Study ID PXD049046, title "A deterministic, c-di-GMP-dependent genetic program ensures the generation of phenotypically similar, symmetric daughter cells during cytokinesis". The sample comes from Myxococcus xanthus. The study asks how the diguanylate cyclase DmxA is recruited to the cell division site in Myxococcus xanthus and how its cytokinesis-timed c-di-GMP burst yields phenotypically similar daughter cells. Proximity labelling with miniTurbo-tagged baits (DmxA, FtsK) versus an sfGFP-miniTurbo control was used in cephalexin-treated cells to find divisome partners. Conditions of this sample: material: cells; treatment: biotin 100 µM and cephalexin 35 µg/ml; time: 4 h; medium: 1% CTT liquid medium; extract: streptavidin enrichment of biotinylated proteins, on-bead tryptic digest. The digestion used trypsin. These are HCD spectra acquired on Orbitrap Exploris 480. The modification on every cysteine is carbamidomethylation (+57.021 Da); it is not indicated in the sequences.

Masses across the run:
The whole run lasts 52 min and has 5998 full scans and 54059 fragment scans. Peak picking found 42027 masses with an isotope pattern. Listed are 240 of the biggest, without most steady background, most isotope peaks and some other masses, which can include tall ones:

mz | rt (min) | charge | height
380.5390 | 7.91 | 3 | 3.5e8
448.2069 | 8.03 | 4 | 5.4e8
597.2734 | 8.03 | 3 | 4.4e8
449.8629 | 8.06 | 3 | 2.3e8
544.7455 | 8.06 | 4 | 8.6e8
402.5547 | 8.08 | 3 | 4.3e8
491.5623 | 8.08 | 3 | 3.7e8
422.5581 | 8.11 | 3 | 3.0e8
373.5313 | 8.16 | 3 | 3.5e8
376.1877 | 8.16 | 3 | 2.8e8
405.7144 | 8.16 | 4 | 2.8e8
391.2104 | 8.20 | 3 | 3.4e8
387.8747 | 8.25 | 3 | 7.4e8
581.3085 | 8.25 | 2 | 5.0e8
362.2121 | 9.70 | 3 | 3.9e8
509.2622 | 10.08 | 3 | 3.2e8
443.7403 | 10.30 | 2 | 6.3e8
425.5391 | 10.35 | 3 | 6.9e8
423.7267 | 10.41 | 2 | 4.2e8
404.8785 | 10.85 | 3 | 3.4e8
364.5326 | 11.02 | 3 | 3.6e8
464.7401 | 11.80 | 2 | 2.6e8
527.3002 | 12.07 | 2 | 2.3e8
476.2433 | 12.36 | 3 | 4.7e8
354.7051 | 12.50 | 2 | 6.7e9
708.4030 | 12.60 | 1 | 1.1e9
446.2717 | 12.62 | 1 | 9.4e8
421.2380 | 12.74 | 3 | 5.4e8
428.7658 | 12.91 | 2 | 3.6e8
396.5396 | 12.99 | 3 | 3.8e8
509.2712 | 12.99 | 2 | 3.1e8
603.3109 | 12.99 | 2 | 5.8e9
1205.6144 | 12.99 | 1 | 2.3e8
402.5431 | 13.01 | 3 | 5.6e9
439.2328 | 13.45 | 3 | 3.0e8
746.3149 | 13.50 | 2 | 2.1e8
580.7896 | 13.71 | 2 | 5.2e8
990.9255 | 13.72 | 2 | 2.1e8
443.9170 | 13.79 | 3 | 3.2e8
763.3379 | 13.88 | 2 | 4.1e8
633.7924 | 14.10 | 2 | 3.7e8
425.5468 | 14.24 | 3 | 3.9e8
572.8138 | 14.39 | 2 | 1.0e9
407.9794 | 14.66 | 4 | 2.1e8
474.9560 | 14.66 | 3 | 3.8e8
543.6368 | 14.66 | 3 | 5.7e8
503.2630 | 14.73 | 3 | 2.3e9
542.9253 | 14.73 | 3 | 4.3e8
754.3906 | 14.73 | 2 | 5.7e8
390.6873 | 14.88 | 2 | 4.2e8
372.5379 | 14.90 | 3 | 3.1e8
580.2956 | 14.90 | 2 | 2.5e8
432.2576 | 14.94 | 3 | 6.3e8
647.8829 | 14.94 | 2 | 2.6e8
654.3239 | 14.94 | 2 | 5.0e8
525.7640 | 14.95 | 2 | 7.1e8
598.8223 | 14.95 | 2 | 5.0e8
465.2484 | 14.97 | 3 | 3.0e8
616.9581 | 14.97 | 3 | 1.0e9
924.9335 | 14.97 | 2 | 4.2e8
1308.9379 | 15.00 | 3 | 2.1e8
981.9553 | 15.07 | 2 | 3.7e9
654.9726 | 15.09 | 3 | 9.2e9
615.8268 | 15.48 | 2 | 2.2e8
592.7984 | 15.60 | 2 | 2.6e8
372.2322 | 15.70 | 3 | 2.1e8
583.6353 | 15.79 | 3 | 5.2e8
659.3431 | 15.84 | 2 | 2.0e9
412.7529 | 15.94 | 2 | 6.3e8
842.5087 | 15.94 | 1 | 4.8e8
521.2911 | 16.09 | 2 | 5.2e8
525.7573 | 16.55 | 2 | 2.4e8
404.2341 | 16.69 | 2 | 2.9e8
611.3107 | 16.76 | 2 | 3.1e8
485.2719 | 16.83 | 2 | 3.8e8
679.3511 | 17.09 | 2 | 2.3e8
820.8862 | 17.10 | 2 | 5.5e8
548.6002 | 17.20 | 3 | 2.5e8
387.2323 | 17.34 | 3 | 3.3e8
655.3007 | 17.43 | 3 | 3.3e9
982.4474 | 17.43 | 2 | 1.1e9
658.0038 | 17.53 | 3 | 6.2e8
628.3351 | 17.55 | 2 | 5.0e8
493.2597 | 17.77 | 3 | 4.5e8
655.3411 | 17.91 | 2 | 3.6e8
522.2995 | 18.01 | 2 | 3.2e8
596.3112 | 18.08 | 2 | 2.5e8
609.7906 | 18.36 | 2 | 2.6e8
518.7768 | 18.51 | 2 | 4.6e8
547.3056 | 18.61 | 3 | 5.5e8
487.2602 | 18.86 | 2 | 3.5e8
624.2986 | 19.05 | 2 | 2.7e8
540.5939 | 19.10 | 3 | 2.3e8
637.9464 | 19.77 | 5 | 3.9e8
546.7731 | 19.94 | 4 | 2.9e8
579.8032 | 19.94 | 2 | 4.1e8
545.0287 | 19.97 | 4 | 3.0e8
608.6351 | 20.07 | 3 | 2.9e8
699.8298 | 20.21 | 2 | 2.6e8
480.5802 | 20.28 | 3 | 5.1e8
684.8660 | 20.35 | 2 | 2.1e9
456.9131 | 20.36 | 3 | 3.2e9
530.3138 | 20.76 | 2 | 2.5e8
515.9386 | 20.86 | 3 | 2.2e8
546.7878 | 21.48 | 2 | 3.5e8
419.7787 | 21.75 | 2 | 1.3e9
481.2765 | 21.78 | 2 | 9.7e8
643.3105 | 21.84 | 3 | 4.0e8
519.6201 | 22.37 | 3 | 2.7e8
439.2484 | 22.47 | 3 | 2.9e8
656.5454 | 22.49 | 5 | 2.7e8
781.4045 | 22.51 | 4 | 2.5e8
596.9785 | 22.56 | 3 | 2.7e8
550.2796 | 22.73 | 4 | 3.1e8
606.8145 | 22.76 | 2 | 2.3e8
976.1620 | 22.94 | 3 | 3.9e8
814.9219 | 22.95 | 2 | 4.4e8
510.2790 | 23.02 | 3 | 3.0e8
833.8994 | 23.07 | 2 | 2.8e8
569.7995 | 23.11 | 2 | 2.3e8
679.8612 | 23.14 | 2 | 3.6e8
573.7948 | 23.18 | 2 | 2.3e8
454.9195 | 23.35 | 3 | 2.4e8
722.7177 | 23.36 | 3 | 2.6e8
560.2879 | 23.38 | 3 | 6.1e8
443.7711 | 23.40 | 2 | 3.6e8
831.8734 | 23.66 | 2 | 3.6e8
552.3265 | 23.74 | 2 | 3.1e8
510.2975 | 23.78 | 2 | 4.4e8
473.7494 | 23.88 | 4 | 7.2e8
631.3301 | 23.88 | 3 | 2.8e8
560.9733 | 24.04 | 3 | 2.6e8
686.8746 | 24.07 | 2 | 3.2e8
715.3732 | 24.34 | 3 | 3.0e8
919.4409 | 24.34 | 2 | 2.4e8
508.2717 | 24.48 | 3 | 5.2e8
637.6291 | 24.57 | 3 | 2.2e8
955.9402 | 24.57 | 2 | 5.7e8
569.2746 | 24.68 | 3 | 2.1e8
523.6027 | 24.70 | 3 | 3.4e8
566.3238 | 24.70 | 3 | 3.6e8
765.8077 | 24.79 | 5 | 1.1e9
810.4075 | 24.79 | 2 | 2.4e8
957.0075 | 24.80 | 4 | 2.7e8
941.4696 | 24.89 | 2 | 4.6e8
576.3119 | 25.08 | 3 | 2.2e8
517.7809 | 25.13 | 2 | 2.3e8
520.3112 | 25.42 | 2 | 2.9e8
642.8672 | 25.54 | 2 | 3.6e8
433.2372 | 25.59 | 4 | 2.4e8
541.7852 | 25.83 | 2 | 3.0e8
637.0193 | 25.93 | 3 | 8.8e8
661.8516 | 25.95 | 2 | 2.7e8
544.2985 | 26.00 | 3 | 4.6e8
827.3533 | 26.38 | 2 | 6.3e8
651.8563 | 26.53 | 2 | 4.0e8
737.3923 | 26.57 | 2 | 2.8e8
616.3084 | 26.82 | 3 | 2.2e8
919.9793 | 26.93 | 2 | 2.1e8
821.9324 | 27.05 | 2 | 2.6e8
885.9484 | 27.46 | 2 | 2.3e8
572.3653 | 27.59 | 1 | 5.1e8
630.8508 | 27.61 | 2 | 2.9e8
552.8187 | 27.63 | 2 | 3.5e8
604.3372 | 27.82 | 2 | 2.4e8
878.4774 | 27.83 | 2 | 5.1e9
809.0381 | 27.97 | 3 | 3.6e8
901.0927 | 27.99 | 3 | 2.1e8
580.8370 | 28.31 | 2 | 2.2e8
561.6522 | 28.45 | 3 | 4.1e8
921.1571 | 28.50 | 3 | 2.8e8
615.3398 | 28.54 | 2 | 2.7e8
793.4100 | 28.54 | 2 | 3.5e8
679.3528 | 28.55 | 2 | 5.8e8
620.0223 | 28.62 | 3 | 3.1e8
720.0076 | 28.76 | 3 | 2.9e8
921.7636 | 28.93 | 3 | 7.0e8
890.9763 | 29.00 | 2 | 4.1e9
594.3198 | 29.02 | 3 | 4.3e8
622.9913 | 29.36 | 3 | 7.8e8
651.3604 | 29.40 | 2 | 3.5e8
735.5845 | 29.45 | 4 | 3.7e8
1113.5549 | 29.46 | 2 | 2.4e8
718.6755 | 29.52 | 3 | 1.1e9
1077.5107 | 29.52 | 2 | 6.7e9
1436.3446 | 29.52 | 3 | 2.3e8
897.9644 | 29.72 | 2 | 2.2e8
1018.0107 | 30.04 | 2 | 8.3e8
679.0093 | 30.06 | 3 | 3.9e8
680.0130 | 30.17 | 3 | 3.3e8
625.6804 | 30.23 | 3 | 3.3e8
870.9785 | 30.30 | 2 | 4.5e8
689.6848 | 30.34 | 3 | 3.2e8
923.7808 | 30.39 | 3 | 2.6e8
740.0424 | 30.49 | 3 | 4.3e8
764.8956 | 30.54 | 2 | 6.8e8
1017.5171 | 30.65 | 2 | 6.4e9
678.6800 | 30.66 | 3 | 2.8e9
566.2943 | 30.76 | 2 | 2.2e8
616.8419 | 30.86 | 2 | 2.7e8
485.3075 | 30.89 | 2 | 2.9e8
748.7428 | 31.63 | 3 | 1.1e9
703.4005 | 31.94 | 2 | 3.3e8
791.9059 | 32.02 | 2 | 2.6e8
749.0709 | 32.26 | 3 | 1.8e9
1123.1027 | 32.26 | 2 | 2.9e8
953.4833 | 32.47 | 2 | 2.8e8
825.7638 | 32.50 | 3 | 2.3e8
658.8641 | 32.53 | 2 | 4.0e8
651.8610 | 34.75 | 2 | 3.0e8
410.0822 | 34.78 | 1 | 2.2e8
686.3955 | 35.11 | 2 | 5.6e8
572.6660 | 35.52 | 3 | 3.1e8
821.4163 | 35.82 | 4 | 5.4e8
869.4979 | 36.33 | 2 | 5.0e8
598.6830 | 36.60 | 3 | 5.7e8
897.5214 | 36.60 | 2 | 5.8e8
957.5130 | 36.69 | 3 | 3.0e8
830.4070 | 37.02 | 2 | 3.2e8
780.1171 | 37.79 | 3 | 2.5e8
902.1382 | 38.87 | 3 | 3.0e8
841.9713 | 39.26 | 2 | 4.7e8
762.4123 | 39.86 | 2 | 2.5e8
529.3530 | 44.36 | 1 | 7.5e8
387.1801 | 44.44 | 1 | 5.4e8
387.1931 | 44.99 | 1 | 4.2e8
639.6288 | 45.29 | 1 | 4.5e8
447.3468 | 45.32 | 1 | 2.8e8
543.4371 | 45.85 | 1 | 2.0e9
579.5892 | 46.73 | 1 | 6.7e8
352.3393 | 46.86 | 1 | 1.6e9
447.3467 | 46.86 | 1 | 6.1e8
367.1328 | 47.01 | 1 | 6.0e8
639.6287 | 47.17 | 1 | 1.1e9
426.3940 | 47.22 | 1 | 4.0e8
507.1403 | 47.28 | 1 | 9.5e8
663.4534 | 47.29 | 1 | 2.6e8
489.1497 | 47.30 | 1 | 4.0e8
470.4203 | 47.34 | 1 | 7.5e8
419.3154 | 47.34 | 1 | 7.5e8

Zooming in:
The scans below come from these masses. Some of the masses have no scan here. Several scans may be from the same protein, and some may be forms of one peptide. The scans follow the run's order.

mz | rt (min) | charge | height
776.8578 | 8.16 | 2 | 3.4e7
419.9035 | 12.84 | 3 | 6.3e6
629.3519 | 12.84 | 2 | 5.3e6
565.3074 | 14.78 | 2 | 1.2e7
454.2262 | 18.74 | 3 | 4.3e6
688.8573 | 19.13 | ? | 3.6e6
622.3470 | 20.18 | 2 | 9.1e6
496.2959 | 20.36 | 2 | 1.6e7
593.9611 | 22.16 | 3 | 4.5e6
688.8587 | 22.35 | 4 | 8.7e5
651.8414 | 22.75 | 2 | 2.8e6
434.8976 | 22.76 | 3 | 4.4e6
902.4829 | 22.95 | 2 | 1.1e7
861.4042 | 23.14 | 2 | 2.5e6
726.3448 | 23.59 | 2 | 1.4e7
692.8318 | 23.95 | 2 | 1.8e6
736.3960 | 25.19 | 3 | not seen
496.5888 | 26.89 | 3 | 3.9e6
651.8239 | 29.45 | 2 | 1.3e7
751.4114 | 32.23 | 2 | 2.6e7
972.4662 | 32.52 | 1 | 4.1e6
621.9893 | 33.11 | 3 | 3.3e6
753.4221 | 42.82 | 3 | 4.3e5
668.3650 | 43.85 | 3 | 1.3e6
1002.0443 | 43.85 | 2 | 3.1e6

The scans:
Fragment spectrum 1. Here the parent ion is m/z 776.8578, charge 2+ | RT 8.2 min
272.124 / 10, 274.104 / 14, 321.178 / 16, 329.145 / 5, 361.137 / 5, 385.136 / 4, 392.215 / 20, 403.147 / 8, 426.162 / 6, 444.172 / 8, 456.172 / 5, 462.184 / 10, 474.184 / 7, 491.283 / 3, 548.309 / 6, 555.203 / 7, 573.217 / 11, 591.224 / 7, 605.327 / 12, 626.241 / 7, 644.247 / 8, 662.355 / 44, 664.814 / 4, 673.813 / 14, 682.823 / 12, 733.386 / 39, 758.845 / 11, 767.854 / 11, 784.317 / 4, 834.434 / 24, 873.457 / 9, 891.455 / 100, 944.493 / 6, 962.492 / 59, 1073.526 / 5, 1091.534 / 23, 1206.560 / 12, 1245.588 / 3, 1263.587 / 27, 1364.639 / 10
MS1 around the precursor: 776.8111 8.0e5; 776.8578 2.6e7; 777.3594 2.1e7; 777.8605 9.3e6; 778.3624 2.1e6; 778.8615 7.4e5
Top candidate: TSTGDEAGTAGGGVASSK
Est. probability: 99%
Protein: Uncharacterized protein (MXAN_7133, Q1CWH7)
Matched peaks: 272.124 is b3-H2O, 274.104 is internal-TGD, 321.178 is y3, 329.145 is b4-H2O, 361.137 is internal-STGD, 392.215 is y4, 403.147 is internal-TGDE, 444.172 is b5-H2O, 462.184 is b5, 491.283 is y5, 548.309 is y6, 573.217 is b6-H2O, 591.224 is b6, 605.327 is y7, 644.247 is b7-H2O, 662.355 is y8, 673.813 is y16-H2O++, 682.823 is y16++, 733.386 is y9, 767.854 is precursor-H2O++, 834.434 is y10, 891.455 is y11, 962.492 is y12, 1073.526 is y13-H2O, 1091.534 is y13, 1206.560 is y14, 1263.587 is y15, 1364.639 is y16

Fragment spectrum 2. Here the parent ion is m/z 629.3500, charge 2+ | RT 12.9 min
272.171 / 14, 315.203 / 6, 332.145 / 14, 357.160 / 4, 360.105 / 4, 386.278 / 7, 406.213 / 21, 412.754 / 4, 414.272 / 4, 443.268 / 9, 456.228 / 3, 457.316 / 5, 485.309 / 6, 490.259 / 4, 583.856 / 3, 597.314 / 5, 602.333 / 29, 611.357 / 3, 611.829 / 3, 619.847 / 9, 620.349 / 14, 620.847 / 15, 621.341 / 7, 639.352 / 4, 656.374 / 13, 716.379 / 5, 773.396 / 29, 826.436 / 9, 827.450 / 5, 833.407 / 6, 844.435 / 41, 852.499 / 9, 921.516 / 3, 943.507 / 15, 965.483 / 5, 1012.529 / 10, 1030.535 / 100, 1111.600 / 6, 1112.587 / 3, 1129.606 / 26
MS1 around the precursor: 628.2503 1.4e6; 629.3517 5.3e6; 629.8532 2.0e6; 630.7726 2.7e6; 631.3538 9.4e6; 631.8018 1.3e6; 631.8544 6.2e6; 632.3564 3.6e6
Top candidate: KVSVAGNPVCVK
Est. probability: 99%
Protein: Uncharacterized protein (MXAN_7133, Q1CWH7)
Matched peaks: 315.203 is b3, 357.160 is internal-PVC, 386.278 is a4, 406.213 is y3, 414.272 is b4, 456.228 is internal-PVCV, 457.316 is a5, 485.309 is b5, 602.333 is y5, 620.349 is precursor-H2O++, 620.847 is precursor-NH3++, 639.352 is b7-NH3, 656.374 is b7, 716.379 is y6, 773.396 is y7, 844.435 is y8, 852.499 is b9, 943.507 is y9, 1012.529 is b10, 1030.535 is y10, 1111.600 is b11, 1112.587 is y11-NH3, 1129.606 is y11

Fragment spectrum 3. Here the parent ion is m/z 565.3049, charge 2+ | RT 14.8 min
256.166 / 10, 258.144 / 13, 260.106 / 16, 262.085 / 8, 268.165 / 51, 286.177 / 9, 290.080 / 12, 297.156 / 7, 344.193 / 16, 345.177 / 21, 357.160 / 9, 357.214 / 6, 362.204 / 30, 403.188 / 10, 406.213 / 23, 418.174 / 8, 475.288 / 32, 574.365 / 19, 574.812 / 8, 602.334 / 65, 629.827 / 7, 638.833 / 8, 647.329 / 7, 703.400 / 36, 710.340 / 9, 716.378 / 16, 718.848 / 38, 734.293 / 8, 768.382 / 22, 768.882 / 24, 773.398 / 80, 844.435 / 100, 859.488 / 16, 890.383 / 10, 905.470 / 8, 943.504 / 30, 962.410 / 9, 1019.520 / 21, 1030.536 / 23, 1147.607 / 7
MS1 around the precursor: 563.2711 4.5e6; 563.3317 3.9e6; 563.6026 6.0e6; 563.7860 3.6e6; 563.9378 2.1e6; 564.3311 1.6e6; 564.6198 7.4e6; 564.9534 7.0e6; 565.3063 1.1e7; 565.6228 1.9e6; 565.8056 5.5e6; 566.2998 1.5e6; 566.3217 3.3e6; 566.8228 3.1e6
Compared with scan 2, this peptide measures about 128.09 Da lighter. The peaks in common include that scan's y3, y5, y6, y7, y8, y9 and y10. Shifted by that mass: scan 2's b4 to 286.177 (b3 here), b5 to 357.214 (b4 here).
Top candidate: VSVAGNPVCVK
Est. probability: 99%
Protein: Uncharacterized protein (MXAN_7133, Q1CWH7)
Matched peaks: 258.144 is internal-SVA, 260.106 is internal-VC, 268.165 is b3-H2O, 286.177 is b3, 357.160 is internal-PVC, 357.214 is b4, 406.213 is y3, 602.334 is y5, 716.378 is y6, 773.398 is y7, 844.435 is y8, 943.504 is y9, 1030.536 is y10
Another precursor seems to contribute: GVVCEKCGVEVIQSK, 3+, precursor 564.62. Ions: 256.166 is b3, 362.204 is y3, 475.288 is y4, 703.400 is y6, 859.488 is y8, 890.383 is b8, 1019.520 is y9

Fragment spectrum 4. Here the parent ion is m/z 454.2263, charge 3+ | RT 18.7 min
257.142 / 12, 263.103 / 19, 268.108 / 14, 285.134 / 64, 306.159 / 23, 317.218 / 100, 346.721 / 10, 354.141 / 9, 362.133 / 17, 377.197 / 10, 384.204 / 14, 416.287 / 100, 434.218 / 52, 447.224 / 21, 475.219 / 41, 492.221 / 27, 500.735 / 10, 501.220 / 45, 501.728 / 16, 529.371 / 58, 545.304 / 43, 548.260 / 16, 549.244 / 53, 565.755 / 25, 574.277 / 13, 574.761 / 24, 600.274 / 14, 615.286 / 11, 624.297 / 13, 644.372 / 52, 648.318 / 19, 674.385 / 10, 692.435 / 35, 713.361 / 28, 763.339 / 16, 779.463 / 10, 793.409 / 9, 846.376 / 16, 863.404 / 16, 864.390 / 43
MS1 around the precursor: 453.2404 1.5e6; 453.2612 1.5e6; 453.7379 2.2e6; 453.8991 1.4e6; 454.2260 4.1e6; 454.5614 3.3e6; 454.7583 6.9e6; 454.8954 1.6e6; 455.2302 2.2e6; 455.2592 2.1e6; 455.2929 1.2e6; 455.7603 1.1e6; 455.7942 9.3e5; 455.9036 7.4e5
Top candidate: LVFHTDVN(deam)GAMR
Est. probability: 99%
Protein: DNA gyrase subunit B (gyrB, Q1DFM8)
Matched peaks: 306.159 is y2, 354.141 is internal-HTD, 377.197 is y3, 384.204 is internal-VFH, 434.218 is y4, 492.221 is y9-H2O++, 549.244 is y5, 565.755 is y10-H2O++, 574.761 is y10++, 615.286 is y11-H2O++, 624.297 is y11++, 648.318 is y6, 713.361 is b6, 763.339 is y7, 846.376 is y8-H2O, 864.390 is y8

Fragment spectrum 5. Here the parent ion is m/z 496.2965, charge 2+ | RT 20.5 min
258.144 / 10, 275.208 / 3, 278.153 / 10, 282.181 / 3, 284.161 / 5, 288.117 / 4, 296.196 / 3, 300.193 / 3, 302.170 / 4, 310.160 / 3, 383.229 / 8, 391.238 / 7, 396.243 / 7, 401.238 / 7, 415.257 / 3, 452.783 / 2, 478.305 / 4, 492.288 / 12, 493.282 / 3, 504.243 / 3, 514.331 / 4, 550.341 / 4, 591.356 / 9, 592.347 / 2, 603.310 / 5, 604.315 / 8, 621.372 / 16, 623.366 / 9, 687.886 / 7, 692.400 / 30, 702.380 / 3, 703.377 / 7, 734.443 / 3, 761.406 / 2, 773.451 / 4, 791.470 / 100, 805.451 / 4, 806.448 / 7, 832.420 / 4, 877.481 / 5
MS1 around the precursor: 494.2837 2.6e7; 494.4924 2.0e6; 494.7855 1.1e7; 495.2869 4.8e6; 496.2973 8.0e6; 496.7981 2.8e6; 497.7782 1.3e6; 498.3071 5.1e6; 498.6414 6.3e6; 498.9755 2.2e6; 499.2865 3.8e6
Top candidate: TVVTVTIMK
Est. probability: 99%
Protein: Uncharacterized protein (MXAN_5047, Q1D2C1)
Matched peaks: 278.153 is y2, 282.181 is b3-H2O, 284.161 is internal-TVT-H2O, 300.193 is b3, 302.170 is internal-TVT, 383.229 is b4-H2O, 391.238 is y3, 396.243 is y7++, 401.238 is b4, 415.257 is internal-TVTI, 492.288 is y4, 591.356 is y5, 692.400 is y6, 791.470 is y7

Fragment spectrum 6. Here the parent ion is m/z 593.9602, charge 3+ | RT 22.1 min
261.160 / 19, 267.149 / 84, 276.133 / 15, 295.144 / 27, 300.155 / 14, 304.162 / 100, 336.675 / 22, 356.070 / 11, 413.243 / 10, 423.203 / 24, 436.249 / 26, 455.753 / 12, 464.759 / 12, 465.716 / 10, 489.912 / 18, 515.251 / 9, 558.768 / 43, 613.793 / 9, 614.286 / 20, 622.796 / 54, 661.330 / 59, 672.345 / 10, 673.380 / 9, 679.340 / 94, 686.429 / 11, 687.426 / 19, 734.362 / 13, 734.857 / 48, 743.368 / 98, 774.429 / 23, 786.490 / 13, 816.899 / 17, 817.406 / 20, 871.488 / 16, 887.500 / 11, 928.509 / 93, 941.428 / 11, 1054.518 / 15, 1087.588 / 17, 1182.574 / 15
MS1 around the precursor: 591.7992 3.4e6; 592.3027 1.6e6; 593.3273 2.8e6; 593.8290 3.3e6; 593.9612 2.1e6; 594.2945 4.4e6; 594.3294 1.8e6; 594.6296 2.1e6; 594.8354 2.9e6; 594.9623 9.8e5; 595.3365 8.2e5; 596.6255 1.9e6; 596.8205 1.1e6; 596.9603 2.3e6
Top candidate: FFQLQSVEEPRDER
Est. probability: 99%
Protein: Methyltransferase type 12 domain-containing protein (MXAN_4620, Q1D3I5)
Matched peaks: 267.149 is a2, 276.133 is internal-FQ, 295.144 is b2, 304.162 is y2, 336.675 is y5++, 423.203 is b3, 465.716 is y7++, 515.251 is y8++, 558.768 is y9++, 613.793 is y10-H2O++, 614.286 is y10-NH3++, 622.796 is y10++, 672.345 is y5, 679.340 is y11++, 734.857 is y12-NH3++, 743.368 is y12++, 816.899 is y13++, 817.406 is y13++ 13C

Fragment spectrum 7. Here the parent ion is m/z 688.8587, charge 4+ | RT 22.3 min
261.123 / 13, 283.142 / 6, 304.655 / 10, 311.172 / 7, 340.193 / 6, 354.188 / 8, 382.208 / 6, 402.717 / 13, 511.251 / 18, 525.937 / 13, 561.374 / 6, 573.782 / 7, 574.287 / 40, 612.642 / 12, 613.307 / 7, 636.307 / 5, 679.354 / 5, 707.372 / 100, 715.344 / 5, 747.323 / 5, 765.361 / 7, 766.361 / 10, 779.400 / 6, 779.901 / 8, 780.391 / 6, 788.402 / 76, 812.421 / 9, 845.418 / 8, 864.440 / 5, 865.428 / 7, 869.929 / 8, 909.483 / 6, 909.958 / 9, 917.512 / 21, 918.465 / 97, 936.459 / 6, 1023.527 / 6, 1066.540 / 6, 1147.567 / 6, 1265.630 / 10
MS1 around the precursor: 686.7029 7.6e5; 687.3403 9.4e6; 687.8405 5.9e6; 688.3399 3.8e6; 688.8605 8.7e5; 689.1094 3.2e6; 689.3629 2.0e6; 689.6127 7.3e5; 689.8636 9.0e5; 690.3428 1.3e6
Top candidate: TPSPAGPVPIPYPNVAQSSDTDKGTKK
Est. probability: 90%
Protein: Uncharacterized protein (MXAN_7133, Q1CWH7)
Matched peaks: 261.123 is internal-PY, 311.172 is internal-PNV, 382.208 is internal-PNVA, 511.251 is b6, 525.937 is y15+++, 561.374 is y5, 612.642 is y17+++, 707.372 is b8, 779.400 is y15-H2O++, 779.901 is y15-H2O++ 13C, 788.402 is y15++, 869.929 is y16++, 909.958 is y17-NH3++, 917.512 is b10, 918.465 is y17++, 1023.527 is y19++, 1066.540 is y10, 1265.630 is y12

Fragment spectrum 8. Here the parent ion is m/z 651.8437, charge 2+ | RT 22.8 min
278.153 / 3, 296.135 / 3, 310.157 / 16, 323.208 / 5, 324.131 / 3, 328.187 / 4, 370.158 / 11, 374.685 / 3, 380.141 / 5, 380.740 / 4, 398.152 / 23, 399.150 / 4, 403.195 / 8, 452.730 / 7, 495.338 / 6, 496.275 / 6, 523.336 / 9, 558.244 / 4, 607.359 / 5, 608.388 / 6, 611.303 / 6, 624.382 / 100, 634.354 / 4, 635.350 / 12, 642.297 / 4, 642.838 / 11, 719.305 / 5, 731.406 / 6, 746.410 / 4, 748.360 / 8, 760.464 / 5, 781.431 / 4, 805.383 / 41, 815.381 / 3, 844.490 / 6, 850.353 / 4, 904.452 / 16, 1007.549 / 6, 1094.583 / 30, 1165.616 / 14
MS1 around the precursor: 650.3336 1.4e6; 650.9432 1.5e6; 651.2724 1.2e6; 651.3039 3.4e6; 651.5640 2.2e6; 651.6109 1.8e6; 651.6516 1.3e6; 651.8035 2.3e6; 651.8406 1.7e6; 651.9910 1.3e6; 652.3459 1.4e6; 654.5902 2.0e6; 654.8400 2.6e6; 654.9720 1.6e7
Top candidate: HASYLASLEGVR
Est. probability: 90%
Protein: Methyltransferase type 12 domain-containing protein (MXAN_4620, Q1D3I5)
Matched peaks: 296.135 is b3, 642.838 is precursor-H2O++, 731.406 is y7, 844.490 is y8, 1007.549 is y9, 1094.583 is y10, 1165.616 is y11

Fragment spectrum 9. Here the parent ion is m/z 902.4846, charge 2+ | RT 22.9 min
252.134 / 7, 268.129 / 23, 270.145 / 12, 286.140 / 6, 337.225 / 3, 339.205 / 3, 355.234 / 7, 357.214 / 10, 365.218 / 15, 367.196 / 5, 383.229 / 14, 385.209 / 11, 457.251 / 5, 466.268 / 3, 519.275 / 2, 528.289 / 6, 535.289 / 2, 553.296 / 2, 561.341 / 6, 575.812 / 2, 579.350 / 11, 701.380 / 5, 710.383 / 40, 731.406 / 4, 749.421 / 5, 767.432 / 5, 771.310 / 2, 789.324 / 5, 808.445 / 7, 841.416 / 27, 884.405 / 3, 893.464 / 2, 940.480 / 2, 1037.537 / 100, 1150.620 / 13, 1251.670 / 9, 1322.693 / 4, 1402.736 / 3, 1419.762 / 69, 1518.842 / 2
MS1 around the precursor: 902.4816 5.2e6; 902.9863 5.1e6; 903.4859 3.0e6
Top candidate: STPVPATLPVPSEAPANR
Est. probability: 99%
Protein: Glycerol 3-phosphate permease (glp, Q9KJX4)
Matched peaks: 252.134 is internal-PAT-H2O, 268.129 is b3-H2O, 270.145 is internal-PAT, 286.140 is b3, 357.214 is a4, 365.218 is internal-PVPA, 367.196 is b4-H2O, 383.229 is internal-PATL, 385.209 is b4, 457.251 is y4, 466.268 is internal-PVPAT, 519.275 is y10++, 528.289 is y5, 535.289 is b6-H2O, 553.296 is b6, 575.812 is y11++, 579.350 is internal-PVPATL, 701.380 is y14-H2O++, 710.383 is y14++, 749.421 is b8-H2O, 767.432 is b8, 808.445 is y16++, 841.416 is y8, 940.480 is y9, 1037.537 is y10, 1150.620 is y11, 1251.670 is y12, 1322.693 is y13, 1402.736 is y14-NH3, 1419.762 is y14, 1518.842 is y15

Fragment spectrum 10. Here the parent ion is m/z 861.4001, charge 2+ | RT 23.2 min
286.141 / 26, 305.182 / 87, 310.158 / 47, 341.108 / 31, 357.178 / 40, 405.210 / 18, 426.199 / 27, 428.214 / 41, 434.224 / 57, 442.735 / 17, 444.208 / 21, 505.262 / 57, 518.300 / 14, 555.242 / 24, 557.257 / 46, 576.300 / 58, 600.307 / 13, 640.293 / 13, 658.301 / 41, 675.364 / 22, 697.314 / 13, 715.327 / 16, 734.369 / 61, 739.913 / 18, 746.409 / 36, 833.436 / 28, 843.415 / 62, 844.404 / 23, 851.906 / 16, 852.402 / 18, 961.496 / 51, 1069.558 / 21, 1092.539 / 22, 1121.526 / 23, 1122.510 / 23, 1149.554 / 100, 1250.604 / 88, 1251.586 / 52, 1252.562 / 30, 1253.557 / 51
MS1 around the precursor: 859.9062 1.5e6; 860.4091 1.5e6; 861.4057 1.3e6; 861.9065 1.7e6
Top candidate: EGN(deam)GLTGMQVSELTER
Est. probability: 95%
Protein: Methyltransferase type 12 domain-containing protein (MXAN_4620, Q1D3I5)
Matched peaks: 286.141 is internal-N(deam)GL, 341.108 is b4-H2O, 405.210 is y3, 444.208 is internal-QVSE, 555.242 is b6-H2O, 734.369 is y6, 833.436 is y7, 852.402 is precursor-H2O++, 961.496 is y8, 1092.539 is y9, 1149.554 is y10, 1250.604 is y11

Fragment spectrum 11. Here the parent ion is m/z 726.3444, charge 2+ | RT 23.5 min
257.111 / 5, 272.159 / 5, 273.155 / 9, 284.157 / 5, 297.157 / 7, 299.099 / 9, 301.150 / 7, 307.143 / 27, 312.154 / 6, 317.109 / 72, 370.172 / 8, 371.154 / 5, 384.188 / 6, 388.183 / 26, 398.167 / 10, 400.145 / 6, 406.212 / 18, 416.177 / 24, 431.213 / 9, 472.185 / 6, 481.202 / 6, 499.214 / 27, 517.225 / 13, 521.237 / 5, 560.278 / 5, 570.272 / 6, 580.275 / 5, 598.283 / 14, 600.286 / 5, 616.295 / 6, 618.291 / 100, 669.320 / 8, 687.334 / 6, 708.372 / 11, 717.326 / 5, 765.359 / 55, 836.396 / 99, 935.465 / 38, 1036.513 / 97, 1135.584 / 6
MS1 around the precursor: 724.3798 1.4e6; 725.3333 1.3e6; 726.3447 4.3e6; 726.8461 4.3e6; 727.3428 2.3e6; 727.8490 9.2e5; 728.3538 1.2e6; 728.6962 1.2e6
Top candidate: DSGGVTVAFPDVCK
Est. probability: 99%
Protein: Uncharacterized protein (MXAN_7133, Q1CWH7)
Matched peaks: 272.159 is internal-TVA, 299.099 is b4-H2O, 301.150 is internal-SGGV, 307.143 is y2, 312.154 is internal-PDV, 317.109 is b4, 388.183 is a5, 398.167 is b5-H2O, 406.212 is y3, 416.177 is b5, 472.185 is internal-PDVC, 499.214 is b6-H2O, 517.225 is b6, 521.237 is y4, 598.283 is b7-H2O, 600.286 is y5-H2O, 616.295 is b7, 618.291 is y5, 669.320 is b8-H2O, 687.334 is b8, 765.359 is y6, 836.396 is y7, 935.465 is y8, 1036.513 is y9, 1135.584 is y10

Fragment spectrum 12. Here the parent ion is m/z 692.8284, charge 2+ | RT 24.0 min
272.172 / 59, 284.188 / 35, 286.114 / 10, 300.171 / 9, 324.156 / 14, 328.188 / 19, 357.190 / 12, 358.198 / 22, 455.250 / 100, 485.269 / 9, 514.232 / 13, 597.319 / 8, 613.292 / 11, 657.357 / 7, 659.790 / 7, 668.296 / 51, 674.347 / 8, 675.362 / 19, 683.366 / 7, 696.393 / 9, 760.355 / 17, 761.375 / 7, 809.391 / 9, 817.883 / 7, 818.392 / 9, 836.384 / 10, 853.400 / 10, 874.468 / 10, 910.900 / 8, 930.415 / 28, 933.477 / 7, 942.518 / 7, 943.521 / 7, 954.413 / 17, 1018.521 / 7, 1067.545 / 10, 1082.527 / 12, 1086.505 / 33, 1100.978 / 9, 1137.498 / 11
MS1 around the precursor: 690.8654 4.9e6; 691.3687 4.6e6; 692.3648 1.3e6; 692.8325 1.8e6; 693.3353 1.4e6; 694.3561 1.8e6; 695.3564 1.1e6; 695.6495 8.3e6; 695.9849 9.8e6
Top candidate: NGNLDVTTDPPEL
Est. probability: 90%
Protein: Uncharacterized protein (MXAN_5047, Q1D2C1)
Matched peaks: 286.114 is b3, 324.156 is internal-PPE, 328.188 is internal-LDV, 358.198 is y3, 455.250 is y4, 613.292 is b6, 930.415 is b9

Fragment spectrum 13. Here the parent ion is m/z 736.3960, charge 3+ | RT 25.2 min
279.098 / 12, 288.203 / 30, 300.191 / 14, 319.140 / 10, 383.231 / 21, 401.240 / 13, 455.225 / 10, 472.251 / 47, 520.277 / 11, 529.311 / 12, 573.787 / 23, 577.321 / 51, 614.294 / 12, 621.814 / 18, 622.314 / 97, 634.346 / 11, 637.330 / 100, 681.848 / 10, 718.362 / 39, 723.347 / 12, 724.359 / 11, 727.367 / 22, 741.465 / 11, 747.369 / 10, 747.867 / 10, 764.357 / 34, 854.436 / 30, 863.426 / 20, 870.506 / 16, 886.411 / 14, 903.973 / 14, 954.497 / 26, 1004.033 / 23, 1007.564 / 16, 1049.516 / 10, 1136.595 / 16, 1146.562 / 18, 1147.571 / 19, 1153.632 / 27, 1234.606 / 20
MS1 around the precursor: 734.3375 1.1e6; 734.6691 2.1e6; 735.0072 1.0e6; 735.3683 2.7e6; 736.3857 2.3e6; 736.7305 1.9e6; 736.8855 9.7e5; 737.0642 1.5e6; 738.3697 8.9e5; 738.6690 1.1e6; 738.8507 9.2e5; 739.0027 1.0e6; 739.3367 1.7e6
Against scan 5, the neutral mass is about 1215.59 Da heavier. Shared peaks include that scan's b3 and b4. Shifted by that mass, divided by the ion's charge: that scan's y7++ to 1004.033 (y18++ here).
Top candidate: TVVTVTIMKSGNLVYEPNNK
Est. probability: 99%
Protein: Uncharacterized protein (MXAN_5047, Q1D2C1)
Matched peaks: 300.191 is b3, 383.231 is b4-H2O, 401.240 is b4, 455.225 is y4-NH3, 472.251 is y4, 681.848 is y12++, 747.369 is y13++, 747.867 is y13++ 13C, 764.357 is y6, 854.436 is y15++, 863.426 is y7, 903.973 is y16++, 954.497 is y17++, 1004.033 is y18++, 1147.571 is y10, 1234.606 is y11

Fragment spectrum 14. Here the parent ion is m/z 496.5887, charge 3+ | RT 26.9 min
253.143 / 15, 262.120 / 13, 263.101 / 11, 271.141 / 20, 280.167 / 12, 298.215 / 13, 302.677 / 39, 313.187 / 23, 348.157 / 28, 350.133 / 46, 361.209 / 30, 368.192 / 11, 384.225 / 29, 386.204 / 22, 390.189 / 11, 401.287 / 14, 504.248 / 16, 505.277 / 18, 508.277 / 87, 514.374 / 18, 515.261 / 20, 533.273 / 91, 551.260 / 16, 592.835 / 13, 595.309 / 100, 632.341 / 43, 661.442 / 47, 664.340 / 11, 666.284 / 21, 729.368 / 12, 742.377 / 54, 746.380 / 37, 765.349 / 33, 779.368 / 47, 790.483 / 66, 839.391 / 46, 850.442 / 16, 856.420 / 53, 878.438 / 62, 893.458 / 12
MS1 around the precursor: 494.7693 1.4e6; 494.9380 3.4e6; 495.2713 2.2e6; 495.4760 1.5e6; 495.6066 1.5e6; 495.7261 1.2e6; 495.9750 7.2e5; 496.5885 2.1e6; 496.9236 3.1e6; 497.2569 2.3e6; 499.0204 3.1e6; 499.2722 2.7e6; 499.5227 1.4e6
Top candidate: GKAEFVNFSFDVK
Est. probability: 99%
Protein: Uncharacterized protein (MXAN_7133, Q1CWH7)
Matched peaks: 262.120 is internal-NF, 263.101 is internal-FD, 348.157 is internal-AEF, 350.133 is internal-SFD, 361.209 is y3, 368.192 is b4-H2O, 386.204 is b4, 505.277 is a5, 508.277 is y4, 515.261 is b5-H2O, 533.273 is b5, 595.309 is y5, 632.341 is b6, 742.377 is y6, 746.380 is b7, 839.391 is y7-NH3, 856.420 is y7, 893.458 is b8

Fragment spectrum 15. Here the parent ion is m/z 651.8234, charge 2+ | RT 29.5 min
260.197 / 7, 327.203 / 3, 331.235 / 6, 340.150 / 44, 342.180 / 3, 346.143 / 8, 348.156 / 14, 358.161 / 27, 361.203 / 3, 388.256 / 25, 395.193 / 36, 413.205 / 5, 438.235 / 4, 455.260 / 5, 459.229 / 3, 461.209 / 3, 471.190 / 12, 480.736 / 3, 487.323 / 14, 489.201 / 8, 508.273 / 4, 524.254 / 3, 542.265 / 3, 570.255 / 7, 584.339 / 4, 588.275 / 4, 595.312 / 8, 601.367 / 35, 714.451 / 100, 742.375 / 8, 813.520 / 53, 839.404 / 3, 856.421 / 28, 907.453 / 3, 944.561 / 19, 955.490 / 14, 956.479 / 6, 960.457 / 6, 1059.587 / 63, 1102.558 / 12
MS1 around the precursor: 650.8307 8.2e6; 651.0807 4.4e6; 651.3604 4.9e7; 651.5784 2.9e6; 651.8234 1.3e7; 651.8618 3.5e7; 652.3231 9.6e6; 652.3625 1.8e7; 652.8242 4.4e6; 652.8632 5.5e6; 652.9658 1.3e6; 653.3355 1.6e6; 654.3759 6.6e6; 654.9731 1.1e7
Relative to scan 14, this peptide measures about 185.11 Da lighter. Shared peaks include that scan's y3, y4, y5, y6 and y7. Moved by the same mass: scan 14's b5 to 348.156 (b3 here).
Top candidate: AEFVNFSFDVK
Est. probability: 99%
Protein: Uncharacterized protein (MXAN_7133, Q1CWH7)
Matched peaks: 348.156 is b3, 361.203 is y3, 508.273 is y4, 595.312 is y5, 742.375 is y6, 839.404 is y7-NH3, 856.421 is y7, 955.490 is y8, 1102.558 is y9
Another precursor seems to contribute: EIDMVLNVGALK, 2+, precursor 651.36. Ions: 260.197 is y2, 331.235 is y3, 358.161 is b3, 388.256 is y4, 487.323 is y5, 489.201 is b4, 601.367 is y6, 714.451 is y7, 813.520 is y8, 944.561 is y9, 1059.587 is y10

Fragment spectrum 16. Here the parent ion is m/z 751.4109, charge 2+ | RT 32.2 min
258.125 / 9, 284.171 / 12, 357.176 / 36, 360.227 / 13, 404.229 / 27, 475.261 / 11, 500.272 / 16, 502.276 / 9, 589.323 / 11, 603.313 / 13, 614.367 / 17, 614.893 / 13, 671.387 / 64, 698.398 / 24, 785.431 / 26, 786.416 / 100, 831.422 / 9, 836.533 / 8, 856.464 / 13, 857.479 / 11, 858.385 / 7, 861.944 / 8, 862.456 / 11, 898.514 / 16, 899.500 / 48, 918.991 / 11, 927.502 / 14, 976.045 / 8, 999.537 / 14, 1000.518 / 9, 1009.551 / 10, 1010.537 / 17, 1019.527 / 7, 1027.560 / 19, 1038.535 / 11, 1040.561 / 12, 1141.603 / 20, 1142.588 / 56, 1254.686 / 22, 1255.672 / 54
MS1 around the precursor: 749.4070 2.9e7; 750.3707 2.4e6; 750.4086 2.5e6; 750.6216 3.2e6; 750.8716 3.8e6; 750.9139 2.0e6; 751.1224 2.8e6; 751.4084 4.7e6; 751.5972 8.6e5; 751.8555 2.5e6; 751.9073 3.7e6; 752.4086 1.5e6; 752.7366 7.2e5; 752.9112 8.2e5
Top candidate: FVLDQIN(deam)GPLWAK
Est. probability: 90%
Protein: Uncharacterized protein (MXAN_5047, Q1D2C1)
Matched peaks: 258.125 is internal-WA, 357.176 is internal-LDQ, 360.227 is b3, 404.229 is y3, 475.261 is b4, 603.313 is b5, 614.367 is y5, 671.387 is y6, 786.416 is y7, 831.422 is b7, 899.500 is y8, 1010.537 is y9-NH3, 1027.560 is y9, 1142.588 is y10, 1255.672 is y11

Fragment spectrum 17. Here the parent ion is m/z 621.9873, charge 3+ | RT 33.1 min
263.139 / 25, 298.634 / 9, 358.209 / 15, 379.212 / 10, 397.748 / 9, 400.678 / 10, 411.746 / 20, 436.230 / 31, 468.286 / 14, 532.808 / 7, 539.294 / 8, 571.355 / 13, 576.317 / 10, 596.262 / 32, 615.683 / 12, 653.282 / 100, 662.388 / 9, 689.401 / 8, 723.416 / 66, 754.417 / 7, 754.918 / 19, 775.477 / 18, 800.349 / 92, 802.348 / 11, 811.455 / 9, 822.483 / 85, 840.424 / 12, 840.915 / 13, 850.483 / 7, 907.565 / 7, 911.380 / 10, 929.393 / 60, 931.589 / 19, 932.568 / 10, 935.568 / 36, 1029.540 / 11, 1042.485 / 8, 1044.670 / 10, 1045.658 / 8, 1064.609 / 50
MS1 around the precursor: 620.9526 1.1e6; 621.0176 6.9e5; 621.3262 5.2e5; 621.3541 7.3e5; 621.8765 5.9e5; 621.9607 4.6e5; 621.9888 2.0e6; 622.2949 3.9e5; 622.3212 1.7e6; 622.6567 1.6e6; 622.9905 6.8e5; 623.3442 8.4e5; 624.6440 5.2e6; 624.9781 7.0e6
Top candidate: ALGRPLDVLEFGCGFGR
Est. probability: 99%
Protein: Methyltransferase type 12 domain-containing protein (MXAN_4620, Q1D3I5)
Matched peaks: 298.634 is y5++, 379.212 is y3, 400.678 is y7++, 411.746 is b8++, 436.230 is y4, 468.286 is b9++, 532.808 is b10++, 596.262 is y5, 653.282 is y6, 723.416 is b7, 800.349 is y7, 822.483 is b8, 840.424 is y15++, 907.565 is a9, 911.380 is y8-H2O, 929.393 is y8, 935.568 is b9, 1042.485 is y9, 1064.609 is b10
Another precursor seems to contribute: VDRIEPYGVFLAFPGGK, 3+, precursor 622.34. Ions: 358.209 is y4, 576.317 is y6, 689.401 is y7, 1029.540 is b9

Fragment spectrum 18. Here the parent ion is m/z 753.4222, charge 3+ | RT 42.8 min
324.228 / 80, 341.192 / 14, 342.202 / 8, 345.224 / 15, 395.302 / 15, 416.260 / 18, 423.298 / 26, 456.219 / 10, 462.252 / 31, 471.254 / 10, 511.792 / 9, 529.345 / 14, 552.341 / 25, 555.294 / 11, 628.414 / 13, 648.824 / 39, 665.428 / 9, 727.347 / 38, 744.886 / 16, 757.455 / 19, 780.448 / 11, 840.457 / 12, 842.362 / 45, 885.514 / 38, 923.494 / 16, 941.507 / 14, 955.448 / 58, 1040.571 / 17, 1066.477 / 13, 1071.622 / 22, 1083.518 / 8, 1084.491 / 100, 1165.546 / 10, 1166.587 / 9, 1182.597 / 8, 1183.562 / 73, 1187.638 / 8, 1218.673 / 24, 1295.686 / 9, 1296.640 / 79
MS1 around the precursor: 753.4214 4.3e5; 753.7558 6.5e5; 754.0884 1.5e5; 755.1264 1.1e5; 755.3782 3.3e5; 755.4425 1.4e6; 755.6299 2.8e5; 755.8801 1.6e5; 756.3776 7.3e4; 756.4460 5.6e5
Top candidate: VRVDAGEITVFSVQEVLAAVR
Est. probability: 99%
Protein: DNA gyrase subunit B (gyrB, Q1DFM8)
Matched peaks: 342.202 is internal-EVL, 345.224 is y3, 416.260 is y4, 462.252 is b9-H2O++, 471.254 is b9++, 529.345 is y5, 628.414 is y6, 757.455 is y7, 840.457 is b8, 885.514 is y8, 923.494 is b9-H2O, 941.507 is b9, 1040.571 is b10, 1071.622 is y10, 1187.638 is b11, 1218.673 is y11

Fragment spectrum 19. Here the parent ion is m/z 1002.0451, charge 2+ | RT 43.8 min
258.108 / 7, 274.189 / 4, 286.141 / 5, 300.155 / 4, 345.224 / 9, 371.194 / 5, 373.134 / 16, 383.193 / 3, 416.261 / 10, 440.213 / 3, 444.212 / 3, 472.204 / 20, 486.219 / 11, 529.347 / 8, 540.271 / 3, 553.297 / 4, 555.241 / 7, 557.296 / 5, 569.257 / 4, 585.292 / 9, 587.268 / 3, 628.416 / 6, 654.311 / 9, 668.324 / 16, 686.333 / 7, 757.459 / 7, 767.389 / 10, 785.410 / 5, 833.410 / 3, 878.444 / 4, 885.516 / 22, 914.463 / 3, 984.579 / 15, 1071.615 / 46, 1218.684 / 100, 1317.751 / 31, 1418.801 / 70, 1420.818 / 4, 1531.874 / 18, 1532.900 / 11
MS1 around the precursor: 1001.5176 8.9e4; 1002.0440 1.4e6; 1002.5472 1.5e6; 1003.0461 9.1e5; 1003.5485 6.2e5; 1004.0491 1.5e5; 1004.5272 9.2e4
Relative to scan 18, this peptide measures about 255.17 Da lighter. Recurring here: that scan's y3, y4, y5, y6, y7, y8, y10 and y11. Shifted by that mass: that scan's b8 to 585.292 (b6 here), b9 to 686.333 (b7 here), b10 to 785.410 (b8 here).
Top candidate: VDAGEITVFSVQEVLAAVR
Est. probability: 99%
Protein: DNA gyrase subunit B (gyrB, Q1DFM8)
Matched peaks: 258.108 is internal-QE, 274.189 is y2, 286.141 is b3, 300.155 is internal-GEI, 345.224 is y3, 371.194 is internal-AGEI, 373.134 is internal-DAGE, 416.261 is y4, 444.212 is a5, 472.204 is b5, 529.347 is y5, 557.296 is a6, 585.292 is b6, 628.416 is y6, 668.324 is b7-H2O, 686.333 is b7, 757.459 is y7, 767.389 is b8-H2O, 785.410 is b8, 885.516 is y8, 914.463 is b9-H2O, 984.579 is y9, 1071.615 is y10, 1218.684 is y11, 1317.751 is y12, 1418.801 is y13, 1531.874 is y14

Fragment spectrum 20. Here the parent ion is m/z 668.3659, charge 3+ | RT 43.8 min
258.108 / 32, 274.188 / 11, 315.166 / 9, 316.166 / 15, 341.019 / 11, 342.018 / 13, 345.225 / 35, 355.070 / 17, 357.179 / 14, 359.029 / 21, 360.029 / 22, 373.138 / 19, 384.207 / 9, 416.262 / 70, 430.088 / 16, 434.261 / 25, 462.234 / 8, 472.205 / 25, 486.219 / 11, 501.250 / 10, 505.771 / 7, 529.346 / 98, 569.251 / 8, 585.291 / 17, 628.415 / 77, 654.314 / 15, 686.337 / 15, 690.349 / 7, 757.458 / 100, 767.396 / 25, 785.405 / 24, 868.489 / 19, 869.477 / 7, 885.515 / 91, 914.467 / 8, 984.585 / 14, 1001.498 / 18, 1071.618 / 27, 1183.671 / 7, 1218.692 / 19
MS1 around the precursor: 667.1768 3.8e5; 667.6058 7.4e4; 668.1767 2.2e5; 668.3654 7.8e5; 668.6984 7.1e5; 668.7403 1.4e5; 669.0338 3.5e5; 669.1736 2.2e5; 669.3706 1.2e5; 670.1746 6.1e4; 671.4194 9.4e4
The same neutral mass as scan 19, in a different charge state and at about the same time. Shared peaks include that scan's y4, y5, y6, y7, y8, y9, y10 and y11.
Top candidate: VDAGEITVFSVQEVLAAVR
Est. probability: 99%
Protein: DNA gyrase subunit B (gyrB, Q1DFM8)
Matched peaks: 258.108 is internal-QE, 274.188 is y2, 315.166 is internal-SVQ, 345.225 is y3, 357.179 is internal-VQE, 373.138 is internal-DAGE, 416.262 is y4, 434.261 is y8-H2O++, 462.234 is internal-FSVQ, 472.205 is b5, 529.346 is y5, 585.291 is b6, 628.415 is y6, 686.337 is b7, 757.458 is y7, 767.396 is b8-H2O, 785.405 is b8, 868.489 is y8-NH3, 885.515 is y8, 914.467 is b9-H2O, 984.585 is y9, 1001.498 is b10-H2O, 1071.618 is y10, 1218.692 is y11

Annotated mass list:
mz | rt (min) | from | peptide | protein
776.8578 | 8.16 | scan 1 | TSTGDEAGTAGGGVASSK | Uncharacterized protein (Q1CWH7)
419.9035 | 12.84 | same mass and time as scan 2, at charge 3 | KVSVAGNPVCVK | Uncharacterized protein (Q1CWH7)
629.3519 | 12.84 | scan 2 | KVSVAGNPVCVK | Uncharacterized protein (Q1CWH7)
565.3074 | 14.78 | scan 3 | VSVAGNPVCVK | Uncharacterized protein (Q1CWH7)
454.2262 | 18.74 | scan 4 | LVFHTDVN(deam)GAMR | gyrB
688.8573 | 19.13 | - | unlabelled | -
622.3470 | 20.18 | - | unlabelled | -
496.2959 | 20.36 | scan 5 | TVVTVTIMK | Uncharacterized protein (Q1D2C1)
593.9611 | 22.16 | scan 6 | FFQLQSVEEPRDER | Methyltransferase type 12 domain-containing protein (Q1D3I5)
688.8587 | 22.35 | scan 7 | TPSPAGPVPIPYPNVAQSSDTDKGTKK | Uncharacterized protein (Q1CWH7)
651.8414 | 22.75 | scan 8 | HASYLASLEGVR | Methyltransferase type 12 domain-containing protein (Q1D3I5)
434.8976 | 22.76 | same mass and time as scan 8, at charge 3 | HASYLASLEGVR | Methyltransferase type 12 domain-containing protein (Q1D3I5)
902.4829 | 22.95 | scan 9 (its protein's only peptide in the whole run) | STPVPATLPVPSEAPANR | glp (rests on one peptide)
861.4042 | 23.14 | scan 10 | EGN(deam)GLTGMQVSELTER | Methyltransferase type 12 domain-containing protein (Q1D3I5)
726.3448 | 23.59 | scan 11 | DSGGVTVAFPDVCK | Uncharacterized protein (Q1CWH7)
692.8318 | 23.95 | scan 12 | NGNLDVTTDPPEL | Uncharacterized protein (Q1D2C1)
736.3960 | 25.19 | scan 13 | TVVTVTIMKSGNLVYEPNNK | Uncharacterized protein (Q1D2C1)
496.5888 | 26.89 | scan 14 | GKAEFVNFSFDVK | Uncharacterized protein (Q1CWH7)
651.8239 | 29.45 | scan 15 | AEFVNFSFDVK | Uncharacterized protein (Q1CWH7)
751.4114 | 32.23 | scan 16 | FVLDQIN(deam)GPLWAK | Uncharacterized protein (Q1D2C1)
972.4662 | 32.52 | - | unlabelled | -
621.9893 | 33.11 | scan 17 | ALGRPLDVLEFGCGFGR | Methyltransferase type 12 domain-containing protein (Q1D3I5)
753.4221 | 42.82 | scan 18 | VRVDAGEITVFSVQEVLAAVR | gyrB
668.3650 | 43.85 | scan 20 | VDAGEITVFSVQEVLAAVR | gyrB
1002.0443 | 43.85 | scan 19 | VDAGEITVFSVQEVLAAVR | gyrB

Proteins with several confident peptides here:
- Scans 1, 2, 3, 7, 11, 14 and 15: 7 peptides of Uncharacterized protein (MXAN_7133, Q1CWH7). These scans cover residues 30-81, 87-104 and 107-119 of its 168 residues.
- Scans 4, 18, 19 and 20: 3 peptides of DNA gyrase subunit B (gyrB, Q1DFM8). These scans cover residues 673-684 and 718-738 of its 815 residues.
- Scans 5, 12, 13 and 16: 4 peptides of Uncharacterized protein (MXAN_5047, Q1D2C1). These scans cover residues 2-21, 30-42 and 103-115 of its 115 residues.
- Scans 6, 8, 10 and 17: 4 peptides of Methyltransferase type 12 domain-containing protein (MXAN_4620, Q1D3I5). These scans cover residues 112-140, 279-292 and 321-336 of its 724 residues.